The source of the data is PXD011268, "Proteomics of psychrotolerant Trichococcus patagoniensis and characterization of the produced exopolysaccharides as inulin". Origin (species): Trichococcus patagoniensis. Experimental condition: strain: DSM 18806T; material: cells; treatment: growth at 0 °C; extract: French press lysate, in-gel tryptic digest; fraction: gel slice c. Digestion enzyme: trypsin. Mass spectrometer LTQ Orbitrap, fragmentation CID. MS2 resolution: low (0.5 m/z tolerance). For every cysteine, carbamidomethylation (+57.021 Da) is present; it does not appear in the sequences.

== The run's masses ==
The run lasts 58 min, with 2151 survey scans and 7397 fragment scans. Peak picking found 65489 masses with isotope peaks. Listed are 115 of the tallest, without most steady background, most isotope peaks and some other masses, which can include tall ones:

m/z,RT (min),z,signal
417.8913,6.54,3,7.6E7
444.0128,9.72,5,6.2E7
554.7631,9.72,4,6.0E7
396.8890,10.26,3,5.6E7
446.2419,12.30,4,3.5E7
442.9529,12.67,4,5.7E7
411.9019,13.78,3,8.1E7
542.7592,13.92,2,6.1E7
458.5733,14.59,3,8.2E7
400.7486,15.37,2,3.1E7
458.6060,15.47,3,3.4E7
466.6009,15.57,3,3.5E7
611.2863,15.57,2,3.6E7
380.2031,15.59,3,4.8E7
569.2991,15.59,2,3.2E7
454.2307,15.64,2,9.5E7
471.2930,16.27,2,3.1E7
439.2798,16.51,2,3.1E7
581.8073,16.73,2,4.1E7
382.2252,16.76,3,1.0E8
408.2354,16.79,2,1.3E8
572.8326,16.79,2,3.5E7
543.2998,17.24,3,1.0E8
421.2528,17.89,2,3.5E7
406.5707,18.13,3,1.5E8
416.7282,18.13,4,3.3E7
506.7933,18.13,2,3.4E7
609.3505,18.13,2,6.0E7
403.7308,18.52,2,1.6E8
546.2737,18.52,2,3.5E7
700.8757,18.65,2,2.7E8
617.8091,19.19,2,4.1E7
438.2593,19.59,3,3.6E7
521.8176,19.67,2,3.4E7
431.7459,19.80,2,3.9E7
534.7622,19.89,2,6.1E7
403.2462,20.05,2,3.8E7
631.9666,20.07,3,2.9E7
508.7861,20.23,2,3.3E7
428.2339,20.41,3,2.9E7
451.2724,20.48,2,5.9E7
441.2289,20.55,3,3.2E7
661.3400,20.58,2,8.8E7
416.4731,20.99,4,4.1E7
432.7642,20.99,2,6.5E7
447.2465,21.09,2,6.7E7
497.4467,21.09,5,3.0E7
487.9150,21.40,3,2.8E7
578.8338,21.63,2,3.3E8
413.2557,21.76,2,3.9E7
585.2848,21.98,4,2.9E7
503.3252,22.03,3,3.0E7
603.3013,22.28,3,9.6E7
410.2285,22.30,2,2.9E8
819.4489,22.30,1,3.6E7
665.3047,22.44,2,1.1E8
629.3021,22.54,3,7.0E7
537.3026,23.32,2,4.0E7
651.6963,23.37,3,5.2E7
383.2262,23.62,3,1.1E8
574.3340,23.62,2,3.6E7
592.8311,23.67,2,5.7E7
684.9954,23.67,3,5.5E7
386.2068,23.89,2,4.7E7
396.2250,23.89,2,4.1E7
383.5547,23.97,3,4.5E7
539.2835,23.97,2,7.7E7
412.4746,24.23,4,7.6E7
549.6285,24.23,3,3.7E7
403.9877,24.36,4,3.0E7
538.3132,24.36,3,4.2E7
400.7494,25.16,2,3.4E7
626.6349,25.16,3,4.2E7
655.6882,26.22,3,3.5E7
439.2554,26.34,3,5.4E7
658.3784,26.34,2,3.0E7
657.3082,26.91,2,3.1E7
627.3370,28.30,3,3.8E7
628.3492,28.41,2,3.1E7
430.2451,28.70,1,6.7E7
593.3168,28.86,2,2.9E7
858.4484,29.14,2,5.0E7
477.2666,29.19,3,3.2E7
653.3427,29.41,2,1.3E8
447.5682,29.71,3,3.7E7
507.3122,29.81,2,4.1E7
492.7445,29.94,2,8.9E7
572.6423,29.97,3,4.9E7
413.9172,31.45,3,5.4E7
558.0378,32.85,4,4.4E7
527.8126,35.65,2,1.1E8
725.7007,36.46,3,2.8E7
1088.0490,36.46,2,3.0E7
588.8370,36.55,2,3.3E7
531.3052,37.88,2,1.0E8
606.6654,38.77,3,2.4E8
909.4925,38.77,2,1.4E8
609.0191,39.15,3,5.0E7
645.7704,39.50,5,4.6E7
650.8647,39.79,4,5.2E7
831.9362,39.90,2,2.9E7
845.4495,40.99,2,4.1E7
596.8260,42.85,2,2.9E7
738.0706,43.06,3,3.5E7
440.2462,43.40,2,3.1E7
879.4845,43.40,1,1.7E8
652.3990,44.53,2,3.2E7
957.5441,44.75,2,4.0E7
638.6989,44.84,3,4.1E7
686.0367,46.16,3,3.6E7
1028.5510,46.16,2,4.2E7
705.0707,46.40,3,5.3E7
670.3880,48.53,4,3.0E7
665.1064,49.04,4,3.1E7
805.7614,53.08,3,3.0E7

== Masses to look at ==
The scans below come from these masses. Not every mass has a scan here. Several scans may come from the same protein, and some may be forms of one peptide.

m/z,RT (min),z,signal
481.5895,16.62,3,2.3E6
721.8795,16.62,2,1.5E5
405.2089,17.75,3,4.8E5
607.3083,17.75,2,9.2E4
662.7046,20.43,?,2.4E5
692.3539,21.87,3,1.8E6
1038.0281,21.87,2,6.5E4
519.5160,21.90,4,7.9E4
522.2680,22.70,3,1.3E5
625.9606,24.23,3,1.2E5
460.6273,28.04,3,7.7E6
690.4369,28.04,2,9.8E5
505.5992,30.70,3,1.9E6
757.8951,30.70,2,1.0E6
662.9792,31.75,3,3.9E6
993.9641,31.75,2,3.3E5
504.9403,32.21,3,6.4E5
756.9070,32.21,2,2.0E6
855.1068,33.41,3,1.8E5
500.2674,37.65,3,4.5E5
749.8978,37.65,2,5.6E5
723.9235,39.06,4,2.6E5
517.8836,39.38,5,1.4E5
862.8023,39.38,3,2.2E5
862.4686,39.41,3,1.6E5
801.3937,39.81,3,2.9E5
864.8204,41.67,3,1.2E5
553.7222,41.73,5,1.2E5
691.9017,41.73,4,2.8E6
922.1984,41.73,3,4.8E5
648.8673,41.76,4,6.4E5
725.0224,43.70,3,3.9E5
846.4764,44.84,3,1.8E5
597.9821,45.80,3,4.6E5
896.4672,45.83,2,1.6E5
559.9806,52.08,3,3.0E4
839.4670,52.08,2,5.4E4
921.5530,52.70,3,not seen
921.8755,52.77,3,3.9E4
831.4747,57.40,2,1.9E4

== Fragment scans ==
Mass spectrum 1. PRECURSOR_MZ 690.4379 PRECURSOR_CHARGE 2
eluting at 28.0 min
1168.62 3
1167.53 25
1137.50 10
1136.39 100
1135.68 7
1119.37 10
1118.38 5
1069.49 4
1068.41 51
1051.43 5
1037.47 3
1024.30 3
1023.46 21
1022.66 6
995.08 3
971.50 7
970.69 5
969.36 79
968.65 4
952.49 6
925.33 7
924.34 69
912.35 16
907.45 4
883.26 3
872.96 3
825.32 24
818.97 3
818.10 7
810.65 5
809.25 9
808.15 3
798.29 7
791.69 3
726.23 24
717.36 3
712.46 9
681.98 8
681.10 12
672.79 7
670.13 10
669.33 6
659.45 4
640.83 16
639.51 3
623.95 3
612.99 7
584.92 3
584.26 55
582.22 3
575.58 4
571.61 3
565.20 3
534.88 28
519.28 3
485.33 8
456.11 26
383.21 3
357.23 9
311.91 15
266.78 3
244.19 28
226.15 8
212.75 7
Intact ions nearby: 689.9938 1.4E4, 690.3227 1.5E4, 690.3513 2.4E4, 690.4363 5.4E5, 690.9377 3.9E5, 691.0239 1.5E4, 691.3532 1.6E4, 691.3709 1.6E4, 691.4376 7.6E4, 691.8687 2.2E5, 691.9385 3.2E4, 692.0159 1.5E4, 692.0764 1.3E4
Candidate: VLVVGNKVDVLPK, almost certain, 99%
Source protein: Uncharacterized protein (C8U37_10199, A0A2T5IR23)
Peak identities:
311.91  b3
357.23  y3
383.21  a4
456.11  y4
534.88  y10++
565.20  b6-NH3
582.22  b6
584.26  y11++
640.83  y12++
670.13  y6
681.10  parent-H2O++
798.29  y7
809.25  b8
912.35  y8
924.34  b9
925.33  b9 M+1
969.36  y9
1023.46  b10
1024.30  b10 M+1
1051.43  y10-NH3
1068.41  y10
1069.49  y10 M+1
1136.39  b11
1137.50  b11 M+1
1167.53  y11
1168.62  y11 M+1

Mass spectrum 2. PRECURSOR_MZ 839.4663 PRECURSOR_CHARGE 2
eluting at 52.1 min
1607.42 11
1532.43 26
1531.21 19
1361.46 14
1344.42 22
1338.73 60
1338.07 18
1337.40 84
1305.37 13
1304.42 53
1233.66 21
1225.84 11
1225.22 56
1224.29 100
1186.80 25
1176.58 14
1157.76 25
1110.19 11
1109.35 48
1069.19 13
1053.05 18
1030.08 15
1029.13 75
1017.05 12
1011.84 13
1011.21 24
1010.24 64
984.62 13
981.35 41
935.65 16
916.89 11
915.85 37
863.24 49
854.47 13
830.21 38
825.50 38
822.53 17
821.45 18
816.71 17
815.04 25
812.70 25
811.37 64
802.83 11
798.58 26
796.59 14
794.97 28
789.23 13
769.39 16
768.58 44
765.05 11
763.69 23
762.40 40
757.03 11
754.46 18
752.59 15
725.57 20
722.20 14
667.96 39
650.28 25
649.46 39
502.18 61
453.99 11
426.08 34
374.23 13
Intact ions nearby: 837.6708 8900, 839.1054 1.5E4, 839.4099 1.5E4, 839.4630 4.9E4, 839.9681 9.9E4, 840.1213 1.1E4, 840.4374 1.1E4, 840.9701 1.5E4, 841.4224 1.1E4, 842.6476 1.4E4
Candidate: GIGIIDVM(ox)TLFGAGAVK, almost certain, 99%
Source protein: HPr kinase/phosphorylase (hprK, A0A2T5IMG9)
Peak identities:
426.08  a5
453.99  b5
502.18  y6
667.96  b7
725.57  y14++
754.46  y15++
762.40  y8
815.04  b8
830.21  parent-H2O++
863.24  y9
1010.24  y10
1029.13  b10
1030.08  b10 M+1
1109.35  y11
1110.19  y11 M+1
1176.58  b11
1224.29  y12
1225.22  y12 M+1
1304.42  b13
1305.37  b13 M+1
1337.40  y13
1361.46  b14

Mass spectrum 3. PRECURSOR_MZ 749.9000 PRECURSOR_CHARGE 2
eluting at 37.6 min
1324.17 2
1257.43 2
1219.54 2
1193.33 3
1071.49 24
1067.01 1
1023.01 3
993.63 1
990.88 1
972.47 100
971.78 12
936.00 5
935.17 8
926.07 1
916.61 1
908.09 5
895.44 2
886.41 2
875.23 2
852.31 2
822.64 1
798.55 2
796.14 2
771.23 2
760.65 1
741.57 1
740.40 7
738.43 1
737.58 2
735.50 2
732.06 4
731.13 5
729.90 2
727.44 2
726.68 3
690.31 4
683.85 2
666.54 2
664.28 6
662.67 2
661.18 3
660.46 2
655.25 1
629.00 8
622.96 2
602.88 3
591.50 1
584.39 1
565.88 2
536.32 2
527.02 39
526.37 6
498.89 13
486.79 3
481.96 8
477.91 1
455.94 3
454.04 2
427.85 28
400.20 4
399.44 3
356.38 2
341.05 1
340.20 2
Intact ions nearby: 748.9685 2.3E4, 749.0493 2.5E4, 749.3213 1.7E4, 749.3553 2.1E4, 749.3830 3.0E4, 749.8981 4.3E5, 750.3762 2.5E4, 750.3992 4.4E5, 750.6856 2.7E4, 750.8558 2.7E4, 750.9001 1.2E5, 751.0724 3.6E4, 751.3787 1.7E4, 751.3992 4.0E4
Candidate: VAAWVPQGVDAVMR, almost certain, 99%
Source protein: Uncharacterized protein (C8U37_10199, A0A2T5IR23)
Peak identities:
427.85  b4
486.79  y9++
498.89  a5
527.02  b5
629.00  y11++
690.31  y6
908.09  b9
972.47  y9
1071.49  y10
1193.33  b12
1257.43  y11

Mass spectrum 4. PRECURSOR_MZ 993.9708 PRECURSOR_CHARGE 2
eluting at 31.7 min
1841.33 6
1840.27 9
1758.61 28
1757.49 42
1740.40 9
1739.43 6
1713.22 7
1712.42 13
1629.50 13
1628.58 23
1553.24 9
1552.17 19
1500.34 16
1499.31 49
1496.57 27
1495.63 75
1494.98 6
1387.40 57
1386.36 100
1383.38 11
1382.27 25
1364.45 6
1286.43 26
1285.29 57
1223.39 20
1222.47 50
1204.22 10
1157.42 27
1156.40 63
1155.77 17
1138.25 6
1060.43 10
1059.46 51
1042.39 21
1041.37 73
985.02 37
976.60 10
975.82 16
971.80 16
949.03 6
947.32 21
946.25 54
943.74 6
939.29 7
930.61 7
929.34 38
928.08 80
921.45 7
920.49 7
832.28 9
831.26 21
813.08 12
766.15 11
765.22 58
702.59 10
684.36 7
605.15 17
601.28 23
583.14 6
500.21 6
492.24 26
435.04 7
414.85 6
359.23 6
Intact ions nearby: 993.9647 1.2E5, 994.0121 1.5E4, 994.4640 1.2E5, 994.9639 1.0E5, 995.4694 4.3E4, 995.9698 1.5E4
Candidate: TKEELTEDLYCIGCGAK, almost certain, 99%
Source protein: Uncharacterized protein (C8U37_10199, A0A2T5IR23)
Peak identities:
359.23  b3
435.04  y4
492.24  y5
583.14  b5-H2O
601.28  b5
605.15  y6
684.36  b6-H2O
765.22  y7
766.15  y7 M+1
813.08  b7-H2O
831.26  b7
832.28  b7 M+1
928.08  y8
929.34  b8-NH3
943.74  y16++
946.25  b8
947.32  b8 M+1
985.02  parent-H2O++
1041.37  y9
1059.46  b9
1060.43  b9 M+1
1138.25  y10-H2O
1156.40  y10
1157.42  y10 M+1
1222.47  b10
1223.39  b10 M+1
1285.29  y11
1286.43  y11 M+1
1364.45  b11-H2O
1382.27  b11
1383.38  b11 M+1
1386.36  y12
1387.40  y12 M+1
1495.63  b12
1496.57  b12 M+1
1499.31  y13
1500.34  y13 M+1
1628.58  y14
1629.50  y14 M+1
1712.42  b14
1739.43  y15-H2O
1757.49  y15
1758.61  y15 M+1

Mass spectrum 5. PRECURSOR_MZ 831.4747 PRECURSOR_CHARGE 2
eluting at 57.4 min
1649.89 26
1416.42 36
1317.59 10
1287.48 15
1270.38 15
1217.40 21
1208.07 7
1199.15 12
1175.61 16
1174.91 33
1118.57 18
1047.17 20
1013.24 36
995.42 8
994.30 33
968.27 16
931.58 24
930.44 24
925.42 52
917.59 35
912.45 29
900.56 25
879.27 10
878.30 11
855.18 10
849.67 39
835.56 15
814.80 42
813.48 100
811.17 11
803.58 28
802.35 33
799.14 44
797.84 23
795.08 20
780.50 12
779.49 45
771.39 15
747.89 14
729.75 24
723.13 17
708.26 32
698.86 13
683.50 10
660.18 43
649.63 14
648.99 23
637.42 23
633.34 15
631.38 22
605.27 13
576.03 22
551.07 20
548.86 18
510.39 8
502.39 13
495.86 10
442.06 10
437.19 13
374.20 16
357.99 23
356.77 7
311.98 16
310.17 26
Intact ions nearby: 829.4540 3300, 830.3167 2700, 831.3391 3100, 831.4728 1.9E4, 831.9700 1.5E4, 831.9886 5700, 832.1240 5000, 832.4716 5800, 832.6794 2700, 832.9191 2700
Relative to scan 2, the neutral mass is about 15.98 Da lighter. Moved by the same mass: scan 2's b8 to 799.14, b10 to 1013.24, y10 to 994.30.
Candidate: GIGIIDVMTLFGAGAVK, almost certain, 98%
Source protein: HPr kinase/phosphorylase (hprK, A0A2T5IMG9)
Peak identities:
356.77  y4-NH3
374.20  y4
551.07  b6-H2O
648.99  y7
799.14  b8
994.30  y10
995.42  y10 M+1
1013.24  b10
1217.40  b12
1270.38  b13-H2O
1416.42  b15

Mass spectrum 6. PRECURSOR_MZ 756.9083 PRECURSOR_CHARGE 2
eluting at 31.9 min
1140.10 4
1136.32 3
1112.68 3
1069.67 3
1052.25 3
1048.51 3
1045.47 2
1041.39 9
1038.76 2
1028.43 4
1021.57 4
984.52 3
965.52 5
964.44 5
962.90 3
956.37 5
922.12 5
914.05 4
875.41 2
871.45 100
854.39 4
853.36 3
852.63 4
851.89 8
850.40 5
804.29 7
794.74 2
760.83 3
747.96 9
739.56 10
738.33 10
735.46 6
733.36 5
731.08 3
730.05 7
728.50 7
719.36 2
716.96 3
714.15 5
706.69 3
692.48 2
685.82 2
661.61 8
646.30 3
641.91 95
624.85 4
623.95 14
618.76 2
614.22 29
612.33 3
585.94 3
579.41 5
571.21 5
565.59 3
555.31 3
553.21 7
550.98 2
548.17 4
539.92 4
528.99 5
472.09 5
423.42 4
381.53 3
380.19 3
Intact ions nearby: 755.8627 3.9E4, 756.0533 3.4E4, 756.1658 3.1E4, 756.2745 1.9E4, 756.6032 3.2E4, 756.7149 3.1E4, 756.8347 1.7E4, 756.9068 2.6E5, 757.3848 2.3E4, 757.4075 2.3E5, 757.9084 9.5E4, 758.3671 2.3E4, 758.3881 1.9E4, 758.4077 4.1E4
Candidate: AAEEAGIPILSAQSR, almost certain, 99%
Source protein: HPr kinase/phosphorylase (hprK, A0A2T5IMG9)
Peak identities:
472.09  b5
548.17  y5
614.22  a7
641.91  b7
661.61  y6
739.56  b8
747.96  parent-H2O++
853.36  y8-H2O
854.39  y8-NH3
871.45  y8
965.52  b10
984.52  y9
1041.39  y10
1112.68  y11

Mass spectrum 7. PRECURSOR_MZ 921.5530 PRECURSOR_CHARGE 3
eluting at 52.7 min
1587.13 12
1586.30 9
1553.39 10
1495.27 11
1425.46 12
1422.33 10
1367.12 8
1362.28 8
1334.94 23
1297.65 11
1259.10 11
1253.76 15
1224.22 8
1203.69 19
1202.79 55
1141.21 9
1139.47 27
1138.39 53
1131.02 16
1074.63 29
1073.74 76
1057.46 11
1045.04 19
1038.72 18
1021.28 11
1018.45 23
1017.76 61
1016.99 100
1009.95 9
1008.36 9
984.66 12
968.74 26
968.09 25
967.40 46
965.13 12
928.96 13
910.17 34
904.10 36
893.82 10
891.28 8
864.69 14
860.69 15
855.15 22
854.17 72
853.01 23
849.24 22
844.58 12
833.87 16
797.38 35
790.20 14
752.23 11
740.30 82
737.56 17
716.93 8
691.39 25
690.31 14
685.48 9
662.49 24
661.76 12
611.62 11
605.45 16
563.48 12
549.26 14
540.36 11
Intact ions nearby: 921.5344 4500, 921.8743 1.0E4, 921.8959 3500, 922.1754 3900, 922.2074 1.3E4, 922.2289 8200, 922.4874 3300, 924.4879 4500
Candidate: LGSTEEIVNILDVGIPKITIPVKTGR, highly likely, 90%
Source protein: HPr kinase/phosphorylase (hprK, A0A2T5IMG9)
Peak identities:
605.45  y11++
690.31  y13++
740.30  y14++
797.38  y15++
854.17  y16++
967.40  y18++
984.66  y9
1016.99  y19++
1073.74  y20++
1138.39  y21++
1202.79  y22++

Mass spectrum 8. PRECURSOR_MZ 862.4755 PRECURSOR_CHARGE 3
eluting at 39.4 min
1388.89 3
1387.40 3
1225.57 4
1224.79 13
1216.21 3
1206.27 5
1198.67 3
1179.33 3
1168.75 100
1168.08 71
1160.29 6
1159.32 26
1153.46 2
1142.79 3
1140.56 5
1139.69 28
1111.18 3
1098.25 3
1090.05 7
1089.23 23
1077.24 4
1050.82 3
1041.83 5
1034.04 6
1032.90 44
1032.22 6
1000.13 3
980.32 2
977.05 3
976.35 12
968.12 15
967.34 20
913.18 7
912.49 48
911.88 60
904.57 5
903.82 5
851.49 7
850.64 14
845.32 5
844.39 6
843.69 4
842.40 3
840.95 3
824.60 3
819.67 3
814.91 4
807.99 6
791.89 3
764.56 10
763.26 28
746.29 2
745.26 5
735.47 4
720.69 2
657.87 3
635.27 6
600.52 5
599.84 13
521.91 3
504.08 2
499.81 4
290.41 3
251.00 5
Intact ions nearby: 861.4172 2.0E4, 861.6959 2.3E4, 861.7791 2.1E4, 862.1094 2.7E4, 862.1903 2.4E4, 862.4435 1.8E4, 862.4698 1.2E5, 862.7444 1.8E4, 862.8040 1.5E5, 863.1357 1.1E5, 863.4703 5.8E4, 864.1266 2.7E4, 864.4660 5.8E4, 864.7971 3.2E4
Candidate: HLGTLLQPPSVEDAENFPPLVRR, almost certain, 99%
Source protein: Uncharacterized protein (C8U37_10199, A0A2T5IR23)
Peak identities:
499.81  y8++
599.84  y10++
635.27  b6
763.26  b7
814.91  y14++
911.88  y16++
967.34  y17-H2O++ or y17-NH3++
976.35  y17++
1032.90  y18++
1089.23  y19++
1139.69  y20++
1159.32  y21-H2O++
1168.08  y21++
1198.67  y10
1206.27  b22++
1224.79  y22++

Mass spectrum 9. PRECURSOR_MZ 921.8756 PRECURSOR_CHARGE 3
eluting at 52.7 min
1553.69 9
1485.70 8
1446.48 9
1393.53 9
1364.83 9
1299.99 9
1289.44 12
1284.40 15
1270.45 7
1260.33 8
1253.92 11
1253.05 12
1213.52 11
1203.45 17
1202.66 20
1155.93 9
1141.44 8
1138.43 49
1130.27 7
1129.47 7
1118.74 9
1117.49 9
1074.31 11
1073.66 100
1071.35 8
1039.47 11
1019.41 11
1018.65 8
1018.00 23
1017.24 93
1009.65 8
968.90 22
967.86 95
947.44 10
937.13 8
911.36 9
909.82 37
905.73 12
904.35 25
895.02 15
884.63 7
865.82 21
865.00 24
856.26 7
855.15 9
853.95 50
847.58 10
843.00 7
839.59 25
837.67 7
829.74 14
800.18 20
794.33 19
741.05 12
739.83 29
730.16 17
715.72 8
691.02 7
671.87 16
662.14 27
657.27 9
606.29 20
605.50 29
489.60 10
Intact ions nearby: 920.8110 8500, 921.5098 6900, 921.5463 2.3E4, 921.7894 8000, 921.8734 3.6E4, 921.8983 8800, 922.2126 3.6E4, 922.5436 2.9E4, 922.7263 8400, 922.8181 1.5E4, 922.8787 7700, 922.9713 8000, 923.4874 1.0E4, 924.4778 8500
Candidate: LGSTEEIVNILDVGIPKITIPVKTGR at M+1, highly likely, 90%
Source protein: HPr kinase/phosphorylase (hprK, A0A2T5IMG9)
Peak identities:
605.50  y11++
657.27  y6
730.16  b7
739.83  y14++
853.95  y16++
865.00  y24+++
967.86  y18++
1017.24  y19++
1039.47  b10-NH3
1073.66  y20++
1138.43  y21++
1141.44  a11
1202.66  y22++
1253.05  y23++
1284.40  b12
1553.69  b15

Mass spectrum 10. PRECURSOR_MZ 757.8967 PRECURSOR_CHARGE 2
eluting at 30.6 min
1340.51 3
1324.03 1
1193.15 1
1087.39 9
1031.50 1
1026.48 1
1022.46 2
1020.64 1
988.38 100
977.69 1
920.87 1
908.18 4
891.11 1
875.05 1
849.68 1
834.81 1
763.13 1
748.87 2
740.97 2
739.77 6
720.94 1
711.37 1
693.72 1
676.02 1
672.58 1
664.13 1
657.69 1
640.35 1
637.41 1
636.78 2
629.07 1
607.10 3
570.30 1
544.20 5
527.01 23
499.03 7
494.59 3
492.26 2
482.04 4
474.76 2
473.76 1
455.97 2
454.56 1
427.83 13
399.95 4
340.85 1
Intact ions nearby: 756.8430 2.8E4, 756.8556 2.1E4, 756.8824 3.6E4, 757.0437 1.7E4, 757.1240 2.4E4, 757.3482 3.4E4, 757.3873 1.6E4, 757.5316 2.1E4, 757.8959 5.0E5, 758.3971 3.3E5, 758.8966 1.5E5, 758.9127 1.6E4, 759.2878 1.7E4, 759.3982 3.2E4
Compared with scan 3, this peptide measures about 15.99 Da heavier. The peaks in common include scan 3's b4, b5 and b9. Moved by the same mass, divided by the ion's charge: that scan's y9 to 988.38, y9++ to 494.59, y10 to 1087.39.
Candidate: VAAWVPQGVDAVM(ox)R, almost certain, 99%
Source protein: Uncharacterized protein (C8U37_10199, A0A2T5IR23)
Peak identities:
399.95  a4
427.83  b4
494.59  y9++
499.03  a5
527.01  b5
544.20  y10++
607.10  y5
748.87  parent-H2O++
908.18  b9
988.38  y9
1087.39  y10
1340.51  b13

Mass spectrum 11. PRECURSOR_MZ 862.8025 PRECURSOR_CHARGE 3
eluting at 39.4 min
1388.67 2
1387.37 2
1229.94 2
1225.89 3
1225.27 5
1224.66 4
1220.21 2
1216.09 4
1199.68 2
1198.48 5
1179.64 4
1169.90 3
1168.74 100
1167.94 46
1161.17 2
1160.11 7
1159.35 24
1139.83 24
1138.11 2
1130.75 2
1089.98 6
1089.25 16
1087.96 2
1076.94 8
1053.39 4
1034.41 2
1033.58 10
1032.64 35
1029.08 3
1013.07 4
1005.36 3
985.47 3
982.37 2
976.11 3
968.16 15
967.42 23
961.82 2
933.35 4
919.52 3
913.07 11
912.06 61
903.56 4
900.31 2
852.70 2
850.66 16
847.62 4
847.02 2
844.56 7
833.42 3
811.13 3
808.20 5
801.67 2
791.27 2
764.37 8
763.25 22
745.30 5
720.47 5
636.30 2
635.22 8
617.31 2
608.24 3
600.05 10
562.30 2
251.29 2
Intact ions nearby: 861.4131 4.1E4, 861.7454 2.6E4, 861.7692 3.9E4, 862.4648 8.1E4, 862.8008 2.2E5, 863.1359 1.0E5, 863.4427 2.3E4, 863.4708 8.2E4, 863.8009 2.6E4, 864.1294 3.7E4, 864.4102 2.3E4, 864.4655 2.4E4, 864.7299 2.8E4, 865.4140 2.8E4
Candidate: HLGTLLQPPSVEDAENFPPLVRR at M+1, highly likely, 85%
Source protein: Uncharacterized protein (C8U37_10199, A0A2T5IR23)
Peak identities:
600.05  y10++
617.31  b6-H2O
635.22  b6
636.30  b6 M+1
745.30  b7-H2O
763.25  b7
764.37  b7 M+1
912.06  y16++
967.42  y17-NH3++ or y17-H2O++
976.11  y17++
1032.64  y18++
1089.25  y19++
1139.83  y20++
1159.35  y21-H2O++ or y21-NH3++
1167.94  y21++
1198.48  y10
1224.66  y22++

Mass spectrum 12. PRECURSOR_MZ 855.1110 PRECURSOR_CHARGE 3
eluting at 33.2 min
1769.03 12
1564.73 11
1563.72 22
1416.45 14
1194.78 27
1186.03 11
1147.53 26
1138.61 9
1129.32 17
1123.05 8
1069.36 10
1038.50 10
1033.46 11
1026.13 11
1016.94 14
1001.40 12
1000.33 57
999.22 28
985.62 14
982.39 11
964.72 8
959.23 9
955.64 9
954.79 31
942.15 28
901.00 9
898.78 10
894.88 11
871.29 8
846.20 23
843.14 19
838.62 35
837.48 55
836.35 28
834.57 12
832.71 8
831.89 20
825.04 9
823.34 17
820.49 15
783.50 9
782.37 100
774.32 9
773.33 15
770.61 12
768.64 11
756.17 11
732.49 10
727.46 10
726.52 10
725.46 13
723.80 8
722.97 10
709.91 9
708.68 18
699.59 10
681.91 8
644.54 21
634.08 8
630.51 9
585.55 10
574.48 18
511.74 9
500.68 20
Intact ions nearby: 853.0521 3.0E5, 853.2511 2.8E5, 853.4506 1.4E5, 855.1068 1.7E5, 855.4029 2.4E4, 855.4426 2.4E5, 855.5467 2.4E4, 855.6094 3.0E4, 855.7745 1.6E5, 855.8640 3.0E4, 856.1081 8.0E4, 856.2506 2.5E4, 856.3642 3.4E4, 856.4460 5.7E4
Candidate: AATGNKEDVITTSQFPGTTLDQIR, highly likely, 90%
Source protein: Uncharacterized protein (C8U37_10199, A0A2T5IR23)
Peak identities:
500.68  y9++ or b10++
644.54  b13++
681.91  y12++
708.68  b14++
732.49  y13++
773.33  b15-H2O++
782.37  b15++
846.20  y7
901.00  b18-H2O++
982.39  y9-H2O or b10-NH3
999.22  b10
1000.33  y9
1001.40  y9 M+1
1016.94  b20++
1123.05  y20-H2O++
1129.32  y10-H2O or b22-H2O++
1138.61  b22++
1147.53  y10
1186.03  b23-H2O++
1194.78  b23++
1416.45  b14
1563.72  b15

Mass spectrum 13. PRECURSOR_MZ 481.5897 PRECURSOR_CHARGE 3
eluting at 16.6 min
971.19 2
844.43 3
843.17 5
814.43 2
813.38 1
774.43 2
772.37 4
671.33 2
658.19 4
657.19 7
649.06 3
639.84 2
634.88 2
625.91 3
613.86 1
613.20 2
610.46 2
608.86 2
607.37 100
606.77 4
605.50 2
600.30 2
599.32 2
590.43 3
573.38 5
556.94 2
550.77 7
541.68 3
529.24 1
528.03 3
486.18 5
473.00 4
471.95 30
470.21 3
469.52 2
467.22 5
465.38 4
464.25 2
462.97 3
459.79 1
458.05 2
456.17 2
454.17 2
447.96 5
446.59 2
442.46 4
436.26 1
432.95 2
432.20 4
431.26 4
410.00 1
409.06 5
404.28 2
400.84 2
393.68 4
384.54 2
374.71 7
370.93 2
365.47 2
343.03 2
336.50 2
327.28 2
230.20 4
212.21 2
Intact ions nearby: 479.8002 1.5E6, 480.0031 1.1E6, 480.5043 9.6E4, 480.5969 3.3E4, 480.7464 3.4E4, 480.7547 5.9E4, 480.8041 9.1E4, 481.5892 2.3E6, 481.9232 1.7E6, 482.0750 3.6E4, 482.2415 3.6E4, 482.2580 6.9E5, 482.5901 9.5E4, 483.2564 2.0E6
Candidate: TKLEKADEFYAK, almost certain, 99%
Source protein: Uncharacterized protein (C8U37_10199, A0A2T5IR23)
Peak identities:
230.20  b2
393.68  b7++
458.05  b8++
471.95  b4
473.00  b4 M+1
486.18  y8++
528.03  y4
550.77  y9++
607.37  y10++
657.19  y5
772.37  y6
843.17  y7

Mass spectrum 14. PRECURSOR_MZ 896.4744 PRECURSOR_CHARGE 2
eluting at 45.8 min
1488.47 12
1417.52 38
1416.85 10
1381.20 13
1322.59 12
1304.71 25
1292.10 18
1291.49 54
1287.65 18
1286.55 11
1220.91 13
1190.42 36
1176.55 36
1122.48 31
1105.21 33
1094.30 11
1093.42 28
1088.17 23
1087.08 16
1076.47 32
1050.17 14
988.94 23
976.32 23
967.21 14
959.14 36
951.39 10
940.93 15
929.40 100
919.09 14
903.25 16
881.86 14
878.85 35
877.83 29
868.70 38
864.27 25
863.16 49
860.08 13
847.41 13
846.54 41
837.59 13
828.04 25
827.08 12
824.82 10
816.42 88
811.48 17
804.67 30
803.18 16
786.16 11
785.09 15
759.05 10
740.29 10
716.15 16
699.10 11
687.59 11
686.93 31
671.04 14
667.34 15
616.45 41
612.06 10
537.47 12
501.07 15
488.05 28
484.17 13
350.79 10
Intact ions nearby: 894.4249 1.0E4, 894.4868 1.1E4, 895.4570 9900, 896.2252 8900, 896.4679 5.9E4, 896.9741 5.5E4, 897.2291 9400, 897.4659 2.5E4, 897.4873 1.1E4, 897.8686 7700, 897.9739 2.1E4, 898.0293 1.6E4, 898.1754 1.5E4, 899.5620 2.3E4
Candidate: VSSNITNFLEAQLAER, almost certain, 99%
Source protein: HPr kinase/phosphorylase (hprK, A0A2T5IMG9)
Peak identities:
484.17  b5-NH3
488.05  y4
501.07  b5
616.45  y5
686.93  y6
699.10  b7-NH3
716.15  b7
803.18  y14++
816.42  y7
863.16  b8
864.27  b8 M+1
929.40  y8
976.32  b9
1076.47  y9
1105.21  b10
1176.55  b11
1190.42  y10
1286.55  b12-H2O
1291.49  y11
1417.52  b13
1488.47  b14

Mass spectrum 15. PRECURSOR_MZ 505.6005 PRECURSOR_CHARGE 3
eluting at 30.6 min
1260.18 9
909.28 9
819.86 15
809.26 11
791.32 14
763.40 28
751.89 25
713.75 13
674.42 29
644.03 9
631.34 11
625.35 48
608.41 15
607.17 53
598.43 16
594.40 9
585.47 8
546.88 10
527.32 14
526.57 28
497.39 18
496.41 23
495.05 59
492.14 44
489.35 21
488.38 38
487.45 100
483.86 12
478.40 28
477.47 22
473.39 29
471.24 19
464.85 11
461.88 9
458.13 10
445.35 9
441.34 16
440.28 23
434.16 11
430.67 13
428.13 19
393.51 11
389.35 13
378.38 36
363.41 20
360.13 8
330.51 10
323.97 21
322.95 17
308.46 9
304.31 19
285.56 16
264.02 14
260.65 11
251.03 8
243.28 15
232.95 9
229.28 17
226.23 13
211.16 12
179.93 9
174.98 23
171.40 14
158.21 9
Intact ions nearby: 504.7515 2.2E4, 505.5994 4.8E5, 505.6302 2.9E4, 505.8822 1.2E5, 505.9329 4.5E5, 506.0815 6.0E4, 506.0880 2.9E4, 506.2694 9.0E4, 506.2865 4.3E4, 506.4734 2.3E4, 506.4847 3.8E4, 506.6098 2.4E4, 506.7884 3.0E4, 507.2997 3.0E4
Same neutral mass as scan 10, at another charge and at about the same time. Shared peaks include scan 10's b4, y5 and y9++.
Candidate: VAAWVPQGVDAVM(ox)R, almost certain, 99%
Source protein: Uncharacterized protein (C8U37_10199, A0A2T5IR23)
Peak identities:
174.98  y1
211.16  y3++
428.13  b4
492.14  y4
495.05  y9++
607.17  y5
763.40  y7
791.32  b8-H2O
809.26  b8

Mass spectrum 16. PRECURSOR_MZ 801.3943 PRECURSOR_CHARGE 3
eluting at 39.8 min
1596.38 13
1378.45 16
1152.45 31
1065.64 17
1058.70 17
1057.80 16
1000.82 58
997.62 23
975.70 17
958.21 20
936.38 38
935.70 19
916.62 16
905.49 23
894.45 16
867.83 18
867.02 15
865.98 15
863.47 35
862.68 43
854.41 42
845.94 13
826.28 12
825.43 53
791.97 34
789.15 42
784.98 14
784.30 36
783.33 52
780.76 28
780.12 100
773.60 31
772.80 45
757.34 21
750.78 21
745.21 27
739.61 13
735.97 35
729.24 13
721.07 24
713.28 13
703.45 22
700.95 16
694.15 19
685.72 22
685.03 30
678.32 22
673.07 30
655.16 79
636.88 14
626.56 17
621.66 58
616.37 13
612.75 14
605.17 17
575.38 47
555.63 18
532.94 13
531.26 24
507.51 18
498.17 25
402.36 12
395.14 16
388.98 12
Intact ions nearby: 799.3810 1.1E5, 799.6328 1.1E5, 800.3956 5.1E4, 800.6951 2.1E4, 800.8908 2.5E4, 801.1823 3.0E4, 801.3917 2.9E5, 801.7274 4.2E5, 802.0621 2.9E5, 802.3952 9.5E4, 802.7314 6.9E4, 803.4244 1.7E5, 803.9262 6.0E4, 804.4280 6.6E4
Candidate: KTPSTTATNPNEYTAFFENIR, almost certain, 99%
Source protein: DegV family protein with EDD domain (C8U37_103182, A0A2T5IPP2)
Peak identities:
402.36  y3
498.17  b5-NH3
531.26  y4
612.75  b12-H2O++
616.37  b6
621.66  b12++
678.32  y5
703.45  b13++
750.78  y12++
789.15  b15++
825.43  y6
826.28  y6 M+1
862.68  b16++
936.38  b17++
997.62  y8
1000.82  b18++
1057.80  b19++

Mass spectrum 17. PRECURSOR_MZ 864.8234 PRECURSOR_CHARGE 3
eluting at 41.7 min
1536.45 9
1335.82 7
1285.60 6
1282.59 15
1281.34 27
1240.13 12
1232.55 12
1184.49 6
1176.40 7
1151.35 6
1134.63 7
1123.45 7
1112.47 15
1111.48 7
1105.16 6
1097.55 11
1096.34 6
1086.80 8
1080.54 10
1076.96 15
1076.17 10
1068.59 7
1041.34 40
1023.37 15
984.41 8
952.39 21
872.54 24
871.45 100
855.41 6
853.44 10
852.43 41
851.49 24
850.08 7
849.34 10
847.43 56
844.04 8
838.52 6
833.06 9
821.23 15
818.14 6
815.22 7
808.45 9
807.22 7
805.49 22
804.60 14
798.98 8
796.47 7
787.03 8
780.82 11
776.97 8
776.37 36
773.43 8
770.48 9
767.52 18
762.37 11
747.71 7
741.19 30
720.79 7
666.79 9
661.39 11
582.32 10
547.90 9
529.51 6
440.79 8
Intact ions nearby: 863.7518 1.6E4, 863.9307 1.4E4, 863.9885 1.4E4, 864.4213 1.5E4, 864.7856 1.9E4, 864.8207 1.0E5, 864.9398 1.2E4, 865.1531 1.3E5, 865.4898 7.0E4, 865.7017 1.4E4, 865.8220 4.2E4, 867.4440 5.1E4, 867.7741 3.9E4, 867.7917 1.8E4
Relative to scan 6, the neutral mass is about 1079.65 Da heavier. Shared peaks include scan 6's y6, y8, y9, y10 and y11.
Candidate: KLQAPAELTKAAEEAGIPILSAQSR, almost certain, 99%
Source protein: HPr kinase/phosphorylase (hprK, A0A2T5IMG9)
Peak identities:
661.39  y6
741.19  b14++
767.52  b15-H2O++
776.37  b15++
821.23  y16++
851.49  b8
852.43  b17-H2O++
871.45  y8
872.54  y8 M+1
952.39  b9
984.41  y9
1023.37  b20++ or y10-H2O
1041.34  y10
1076.96  y21++
1080.54  b10
1112.47  y11
1134.63  b11-NH3
1232.55  y24++

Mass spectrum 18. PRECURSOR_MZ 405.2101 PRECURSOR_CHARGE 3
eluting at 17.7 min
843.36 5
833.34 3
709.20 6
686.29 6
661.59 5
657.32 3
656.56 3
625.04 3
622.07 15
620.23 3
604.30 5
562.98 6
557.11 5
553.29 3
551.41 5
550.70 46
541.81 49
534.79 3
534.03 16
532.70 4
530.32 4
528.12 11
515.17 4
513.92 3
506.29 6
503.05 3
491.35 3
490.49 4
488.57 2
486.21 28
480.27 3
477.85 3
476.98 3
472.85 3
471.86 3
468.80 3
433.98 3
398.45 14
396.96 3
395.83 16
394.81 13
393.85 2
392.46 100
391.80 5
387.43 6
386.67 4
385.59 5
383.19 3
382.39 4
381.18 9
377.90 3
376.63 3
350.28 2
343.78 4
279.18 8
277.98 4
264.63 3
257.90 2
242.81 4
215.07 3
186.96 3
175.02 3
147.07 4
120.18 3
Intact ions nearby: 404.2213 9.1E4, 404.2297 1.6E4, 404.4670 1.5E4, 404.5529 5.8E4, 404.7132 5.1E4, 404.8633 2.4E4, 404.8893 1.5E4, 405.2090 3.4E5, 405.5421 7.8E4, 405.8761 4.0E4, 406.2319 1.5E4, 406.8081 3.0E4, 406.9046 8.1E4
Against scan 13, this peptide measures about 229.14 Da lighter. The peaks in common include scan 13's y4, y5, y7, y8++ and y9++. Moved by the same mass, divided by the ion's charge: scan 13's b7++ to 279.18 (b5++ here).
Candidate: LEKADEFYAK, almost certain, 99%
Source protein: Uncharacterized protein (C8U37_10199, A0A2T5IR23)
Peak identities:
147.07  y1
215.07  a2
279.18  b5++
381.18  y3
486.21  y8++
528.12  y4
534.03  b9++
541.81  y9-H2O++
550.70  y9++
657.32  y5
686.29  b6
833.34  b7
843.36  y7

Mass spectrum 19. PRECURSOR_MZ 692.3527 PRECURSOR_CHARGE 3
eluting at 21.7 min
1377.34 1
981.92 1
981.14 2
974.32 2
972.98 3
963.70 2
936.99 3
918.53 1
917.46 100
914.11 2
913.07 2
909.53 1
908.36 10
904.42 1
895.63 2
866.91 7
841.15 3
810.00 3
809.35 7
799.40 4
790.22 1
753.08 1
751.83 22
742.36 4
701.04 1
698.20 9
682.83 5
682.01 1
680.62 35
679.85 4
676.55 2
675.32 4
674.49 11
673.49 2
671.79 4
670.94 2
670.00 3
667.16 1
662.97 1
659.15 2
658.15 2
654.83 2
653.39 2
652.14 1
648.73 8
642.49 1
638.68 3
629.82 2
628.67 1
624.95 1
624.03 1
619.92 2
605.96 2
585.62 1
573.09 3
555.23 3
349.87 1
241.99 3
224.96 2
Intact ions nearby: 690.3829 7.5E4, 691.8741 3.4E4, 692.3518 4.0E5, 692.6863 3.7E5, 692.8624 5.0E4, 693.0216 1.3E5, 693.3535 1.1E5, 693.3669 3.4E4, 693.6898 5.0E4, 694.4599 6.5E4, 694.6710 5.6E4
Candidate: IQTDDPTERGYTPAAALQK, highly likely, 90%
Source protein: Uncharacterized protein (C8U37_10199, A0A2T5IR23)
Peak identities:
241.99  b2
555.23  b5-H2O
573.09  b5
629.82  b11-H2O++
638.68  b11++
670.00  b6
680.62  b12-H2O++ or b12-NH3++
698.20  y7
751.83  y14++
799.40  y8
866.91  y16++
908.36  y17-H2O++
917.46  y17++

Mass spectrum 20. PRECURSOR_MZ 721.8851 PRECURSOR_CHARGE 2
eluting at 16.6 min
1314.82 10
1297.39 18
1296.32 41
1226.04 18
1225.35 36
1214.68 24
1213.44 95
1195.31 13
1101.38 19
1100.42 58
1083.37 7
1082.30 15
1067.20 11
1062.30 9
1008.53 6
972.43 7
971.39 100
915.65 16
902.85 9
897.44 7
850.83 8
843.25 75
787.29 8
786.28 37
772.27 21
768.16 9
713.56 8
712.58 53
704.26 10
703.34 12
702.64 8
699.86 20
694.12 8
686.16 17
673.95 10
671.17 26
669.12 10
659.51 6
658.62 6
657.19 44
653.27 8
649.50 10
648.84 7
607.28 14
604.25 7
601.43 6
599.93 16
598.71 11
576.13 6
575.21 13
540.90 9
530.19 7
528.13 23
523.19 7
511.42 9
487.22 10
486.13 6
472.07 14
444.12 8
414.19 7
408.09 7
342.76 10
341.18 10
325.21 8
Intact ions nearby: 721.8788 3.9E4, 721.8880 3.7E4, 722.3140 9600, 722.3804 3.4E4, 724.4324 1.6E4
The same neutral mass as scan 13, at another charge and at about the same time. Shared peaks include that scan's b4, y4, y5, y6, y7, y8++ and y10++.
Candidate: TKLEKADEFYAK, almost certain, 99%
Source protein: Uncharacterized protein (C8U37_10199, A0A2T5IR23)
Peak identities:
325.21  b3-H2O
444.12  a4
472.07  b4
486.13  y8++
528.13  y4
607.28  y10++
648.84  b11++
653.27  b6-H2O
657.19  y5
671.17  b6
712.58  parent-H2O++
768.16  b7-H2O
772.27  y6
786.28  b7
787.29  b7 M+1
843.25  y7
897.44  b8-H2O
971.39  y8
972.43  y8 M+1
1062.30  b9
1082.30  y9-H2O
1100.42  y9
1101.38  y9 M+1
1213.44  y10
1225.35  b10
1296.32  b11
1297.39  b11 M+1

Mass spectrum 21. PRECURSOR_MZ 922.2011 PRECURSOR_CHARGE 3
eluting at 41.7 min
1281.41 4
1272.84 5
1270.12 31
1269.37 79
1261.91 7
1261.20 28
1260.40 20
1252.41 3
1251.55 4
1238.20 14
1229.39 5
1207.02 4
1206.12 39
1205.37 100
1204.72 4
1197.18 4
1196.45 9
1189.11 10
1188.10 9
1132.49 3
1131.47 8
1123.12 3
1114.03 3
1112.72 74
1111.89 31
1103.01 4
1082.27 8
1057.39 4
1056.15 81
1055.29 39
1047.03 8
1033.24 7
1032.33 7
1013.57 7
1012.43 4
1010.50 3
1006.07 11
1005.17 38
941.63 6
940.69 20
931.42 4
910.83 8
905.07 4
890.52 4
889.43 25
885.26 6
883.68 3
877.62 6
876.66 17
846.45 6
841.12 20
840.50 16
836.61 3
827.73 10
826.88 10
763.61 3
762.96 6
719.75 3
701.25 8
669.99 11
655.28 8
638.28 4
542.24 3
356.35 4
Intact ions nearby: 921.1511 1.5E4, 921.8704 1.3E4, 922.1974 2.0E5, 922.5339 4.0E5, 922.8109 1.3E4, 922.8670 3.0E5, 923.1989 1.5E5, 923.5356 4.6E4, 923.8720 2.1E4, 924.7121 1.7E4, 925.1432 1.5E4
Candidate: VKQWLTEQVQSVGLRPVDVVLVSGK, almost certain, 99%
Source protein: Uncharacterized protein (C8U37_10199, A0A2T5IR23)
Peak identities:
356.35  b3
542.24  b4
638.28  b5-NH3
655.28  b5
669.99  y13++
701.25  y7
762.96  y15++
826.88  y16++
876.66  y17++
889.43  y24+++
940.69  y18++
1005.17  y19++
1013.57  b8
1047.03  y20-H2O++ or y20-NH3++
1055.29  y20++
1082.27  b19++
1111.89  y21++
1188.10  b21++
1196.45  y22-H2O++
1205.37  y22++
1238.20  b22++
1260.40  y23-H2O++
1269.37  y23++
1281.41  b23++

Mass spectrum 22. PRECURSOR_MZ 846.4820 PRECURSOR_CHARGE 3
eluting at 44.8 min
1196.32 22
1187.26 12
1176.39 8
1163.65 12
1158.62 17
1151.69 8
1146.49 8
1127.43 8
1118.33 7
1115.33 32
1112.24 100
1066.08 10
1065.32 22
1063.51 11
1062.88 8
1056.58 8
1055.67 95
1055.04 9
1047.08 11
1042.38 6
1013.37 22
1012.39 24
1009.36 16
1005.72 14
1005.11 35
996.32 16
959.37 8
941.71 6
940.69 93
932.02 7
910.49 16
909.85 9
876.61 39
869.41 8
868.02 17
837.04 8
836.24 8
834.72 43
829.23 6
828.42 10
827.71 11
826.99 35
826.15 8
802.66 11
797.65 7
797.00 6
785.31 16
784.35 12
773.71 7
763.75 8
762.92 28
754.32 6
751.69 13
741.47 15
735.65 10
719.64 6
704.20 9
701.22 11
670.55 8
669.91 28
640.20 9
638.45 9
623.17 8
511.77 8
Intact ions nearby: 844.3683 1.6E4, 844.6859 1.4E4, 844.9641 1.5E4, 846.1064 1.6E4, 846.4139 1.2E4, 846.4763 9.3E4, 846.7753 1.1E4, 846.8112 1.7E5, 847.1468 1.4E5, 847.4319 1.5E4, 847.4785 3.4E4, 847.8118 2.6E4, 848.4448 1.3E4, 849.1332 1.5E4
Against scan 21, the neutral mass is about 227.16 Da lighter. Shared peaks include scan 21's y13++, y15++, y16++, y17++, y18++, y19++, y20++ and y21++.
Candidate: QWLTEQVQSVGLRPVDVVLVSGK, almost certain, 99%
Source protein: Uncharacterized protein (C8U37_10199, A0A2T5IR23)
Peak identities:
669.91  y13++
719.64  y14++
762.92  y15++
826.99  y16++
876.61  y17++
940.69  y18++
1005.11  y19++
1055.67  y20++
1112.24  y21++
1115.33  b20-H2O++
1187.26  b22-H2O++
1196.32  b22++ or y22-H2O++

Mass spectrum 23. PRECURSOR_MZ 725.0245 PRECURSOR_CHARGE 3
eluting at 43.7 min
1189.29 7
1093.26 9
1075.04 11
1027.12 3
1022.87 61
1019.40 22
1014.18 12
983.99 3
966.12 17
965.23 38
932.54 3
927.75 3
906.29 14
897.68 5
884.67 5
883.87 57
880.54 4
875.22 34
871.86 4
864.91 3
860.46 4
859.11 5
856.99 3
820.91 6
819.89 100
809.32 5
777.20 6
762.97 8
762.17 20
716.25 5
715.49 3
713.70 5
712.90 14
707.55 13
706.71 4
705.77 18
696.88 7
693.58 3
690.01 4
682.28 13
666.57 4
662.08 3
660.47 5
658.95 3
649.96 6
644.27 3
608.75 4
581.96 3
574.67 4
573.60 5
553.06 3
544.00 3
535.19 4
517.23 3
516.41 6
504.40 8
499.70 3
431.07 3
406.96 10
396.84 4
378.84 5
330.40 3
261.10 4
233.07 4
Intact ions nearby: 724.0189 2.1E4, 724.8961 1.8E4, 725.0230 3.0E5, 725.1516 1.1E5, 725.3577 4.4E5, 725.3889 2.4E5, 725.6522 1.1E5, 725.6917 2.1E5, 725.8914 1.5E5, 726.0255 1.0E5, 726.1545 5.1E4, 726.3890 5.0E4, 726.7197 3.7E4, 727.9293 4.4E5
Candidate: GADYQDIDCFITDKVLTAK, almost certain, 99%
Source protein: DeoR family transcriptional regulator (C8U37_11261, A0A2T5IJ15)
Peak identities:
406.96  b4
649.96  b6
682.28  y17+++
705.77  y12++
762.17  y13++
819.89  y14++
875.22  y8
883.87  y15++
927.75  b16++
965.23  y16++
1022.87  y17++

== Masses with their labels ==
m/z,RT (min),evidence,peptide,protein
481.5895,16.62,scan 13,TKLEKADEFYAK,Uncharacterized protein (A0A2T5IR23)
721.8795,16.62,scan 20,TKLEKADEFYAK,Uncharacterized protein (A0A2T5IR23)
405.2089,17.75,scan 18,LEKADEFYAK,Uncharacterized protein (A0A2T5IR23)
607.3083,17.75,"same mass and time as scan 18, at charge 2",LEKADEFYAK,Uncharacterized protein (A0A2T5IR23)
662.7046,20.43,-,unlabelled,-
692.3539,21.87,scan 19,IQTDDPTERGYTPAAALQK,Uncharacterized protein (A0A2T5IR23)
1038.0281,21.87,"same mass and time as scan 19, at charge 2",IQTDDPTERGYTPAAALQK,Uncharacterized protein (A0A2T5IR23)
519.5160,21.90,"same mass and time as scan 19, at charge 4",IQTDDPTERGYTPAAALQK,Uncharacterized protein (A0A2T5IR23)
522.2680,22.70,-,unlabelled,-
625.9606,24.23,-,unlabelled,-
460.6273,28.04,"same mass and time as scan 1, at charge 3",VLVVGNKVDVLPK,Uncharacterized protein (A0A2T5IR23)
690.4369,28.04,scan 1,VLVVGNKVDVLPK,Uncharacterized protein (A0A2T5IR23)
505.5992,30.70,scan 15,VAAWVPQGVDAVM(ox)R,Uncharacterized protein (A0A2T5IR23)
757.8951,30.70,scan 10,VAAWVPQGVDAVM(ox)R,Uncharacterized protein (A0A2T5IR23)
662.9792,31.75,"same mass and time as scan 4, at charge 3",TKEELTEDLYCIGCGAK,Uncharacterized protein (A0A2T5IR23)
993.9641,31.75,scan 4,TKEELTEDLYCIGCGAK,Uncharacterized protein (A0A2T5IR23)
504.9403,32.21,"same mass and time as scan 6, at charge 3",AAEEAGIPILSAQSR,hprK
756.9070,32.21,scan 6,AAEEAGIPILSAQSR,hprK
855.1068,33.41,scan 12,AATGNKEDVITTSQFPGTTLDQIR,Uncharacterized protein (A0A2T5IR23)
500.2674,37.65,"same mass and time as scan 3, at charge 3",VAAWVPQGVDAVMR,Uncharacterized protein (A0A2T5IR23)
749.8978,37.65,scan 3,VAAWVPQGVDAVMR,Uncharacterized protein (A0A2T5IR23)
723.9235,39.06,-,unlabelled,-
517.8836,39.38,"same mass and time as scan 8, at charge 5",HLGTLLQPPSVEDAENFPPLVRR,Uncharacterized protein (A0A2T5IR23)
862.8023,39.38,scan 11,HLGTLLQPPSVEDAENFPPLVRR at M+1,Uncharacterized protein (A0A2T5IR23)
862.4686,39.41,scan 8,HLGTLLQPPSVEDAENFPPLVRR,Uncharacterized protein (A0A2T5IR23)
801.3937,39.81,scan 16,KTPSTTATNPNEYTAFFENIR,DegV family protein with EDD domain (A0A2T5IPP2)
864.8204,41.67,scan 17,KLQAPAELTKAAEEAGIPILSAQSR,hprK
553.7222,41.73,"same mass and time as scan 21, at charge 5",VKQWLTEQVQSVGLRPVDVVLVSGK,Uncharacterized protein (A0A2T5IR23)
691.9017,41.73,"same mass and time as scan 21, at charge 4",VKQWLTEQVQSVGLRPVDVVLVSGK,Uncharacterized protein (A0A2T5IR23)
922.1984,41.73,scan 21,VKQWLTEQVQSVGLRPVDVVLVSGK,Uncharacterized protein (A0A2T5IR23)
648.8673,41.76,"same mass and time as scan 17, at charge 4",KLQAPAELTKAAEEAGIPILSAQSR,hprK
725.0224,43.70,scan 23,GADYQDIDCFITDKVLTAK,DeoR family transcriptional regulator (A0A2T5IJ15)
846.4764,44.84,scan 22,QWLTEQVQSVGLRPVDVVLVSGK,Uncharacterized protein (A0A2T5IR23)
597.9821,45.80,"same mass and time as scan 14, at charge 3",VSSNITNFLEAQLAER,hprK
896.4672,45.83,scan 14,VSSNITNFLEAQLAER,hprK
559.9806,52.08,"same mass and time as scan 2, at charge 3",GIGIIDVM(ox)TLFGAGAVK,hprK
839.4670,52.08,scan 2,GIGIIDVM(ox)TLFGAGAVK,hprK
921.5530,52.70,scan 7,LGSTEEIVNILDVGIPKITIPVKTGR,hprK
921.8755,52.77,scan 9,LGSTEEIVNILDVGIPKITIPVKTGR at M+1,hprK
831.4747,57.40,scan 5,GIGIIDVMTLFGAGAVK,hprK

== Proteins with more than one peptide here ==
- Scans 1, 3, 4, 8, 10, 11, 12, 13, 15, 18, 19, 20, 21 and 22: 10 peptides of Uncharacterized protein (C8U37_10199, A0A2T5IR23). These scans cover residues 2-37, 108-120, 127-151, 192-215, 298-332 and 358-371 of its 375 residues.
- Scans 2, 5, 6, 7, 9, 14 and 17: 5 peptides of HPr kinase/phosphorylase (hprK, A0A2T5IMG9). These scans cover residues 92-116, 120-135, 206-222 and 245-270 of its 312 residues.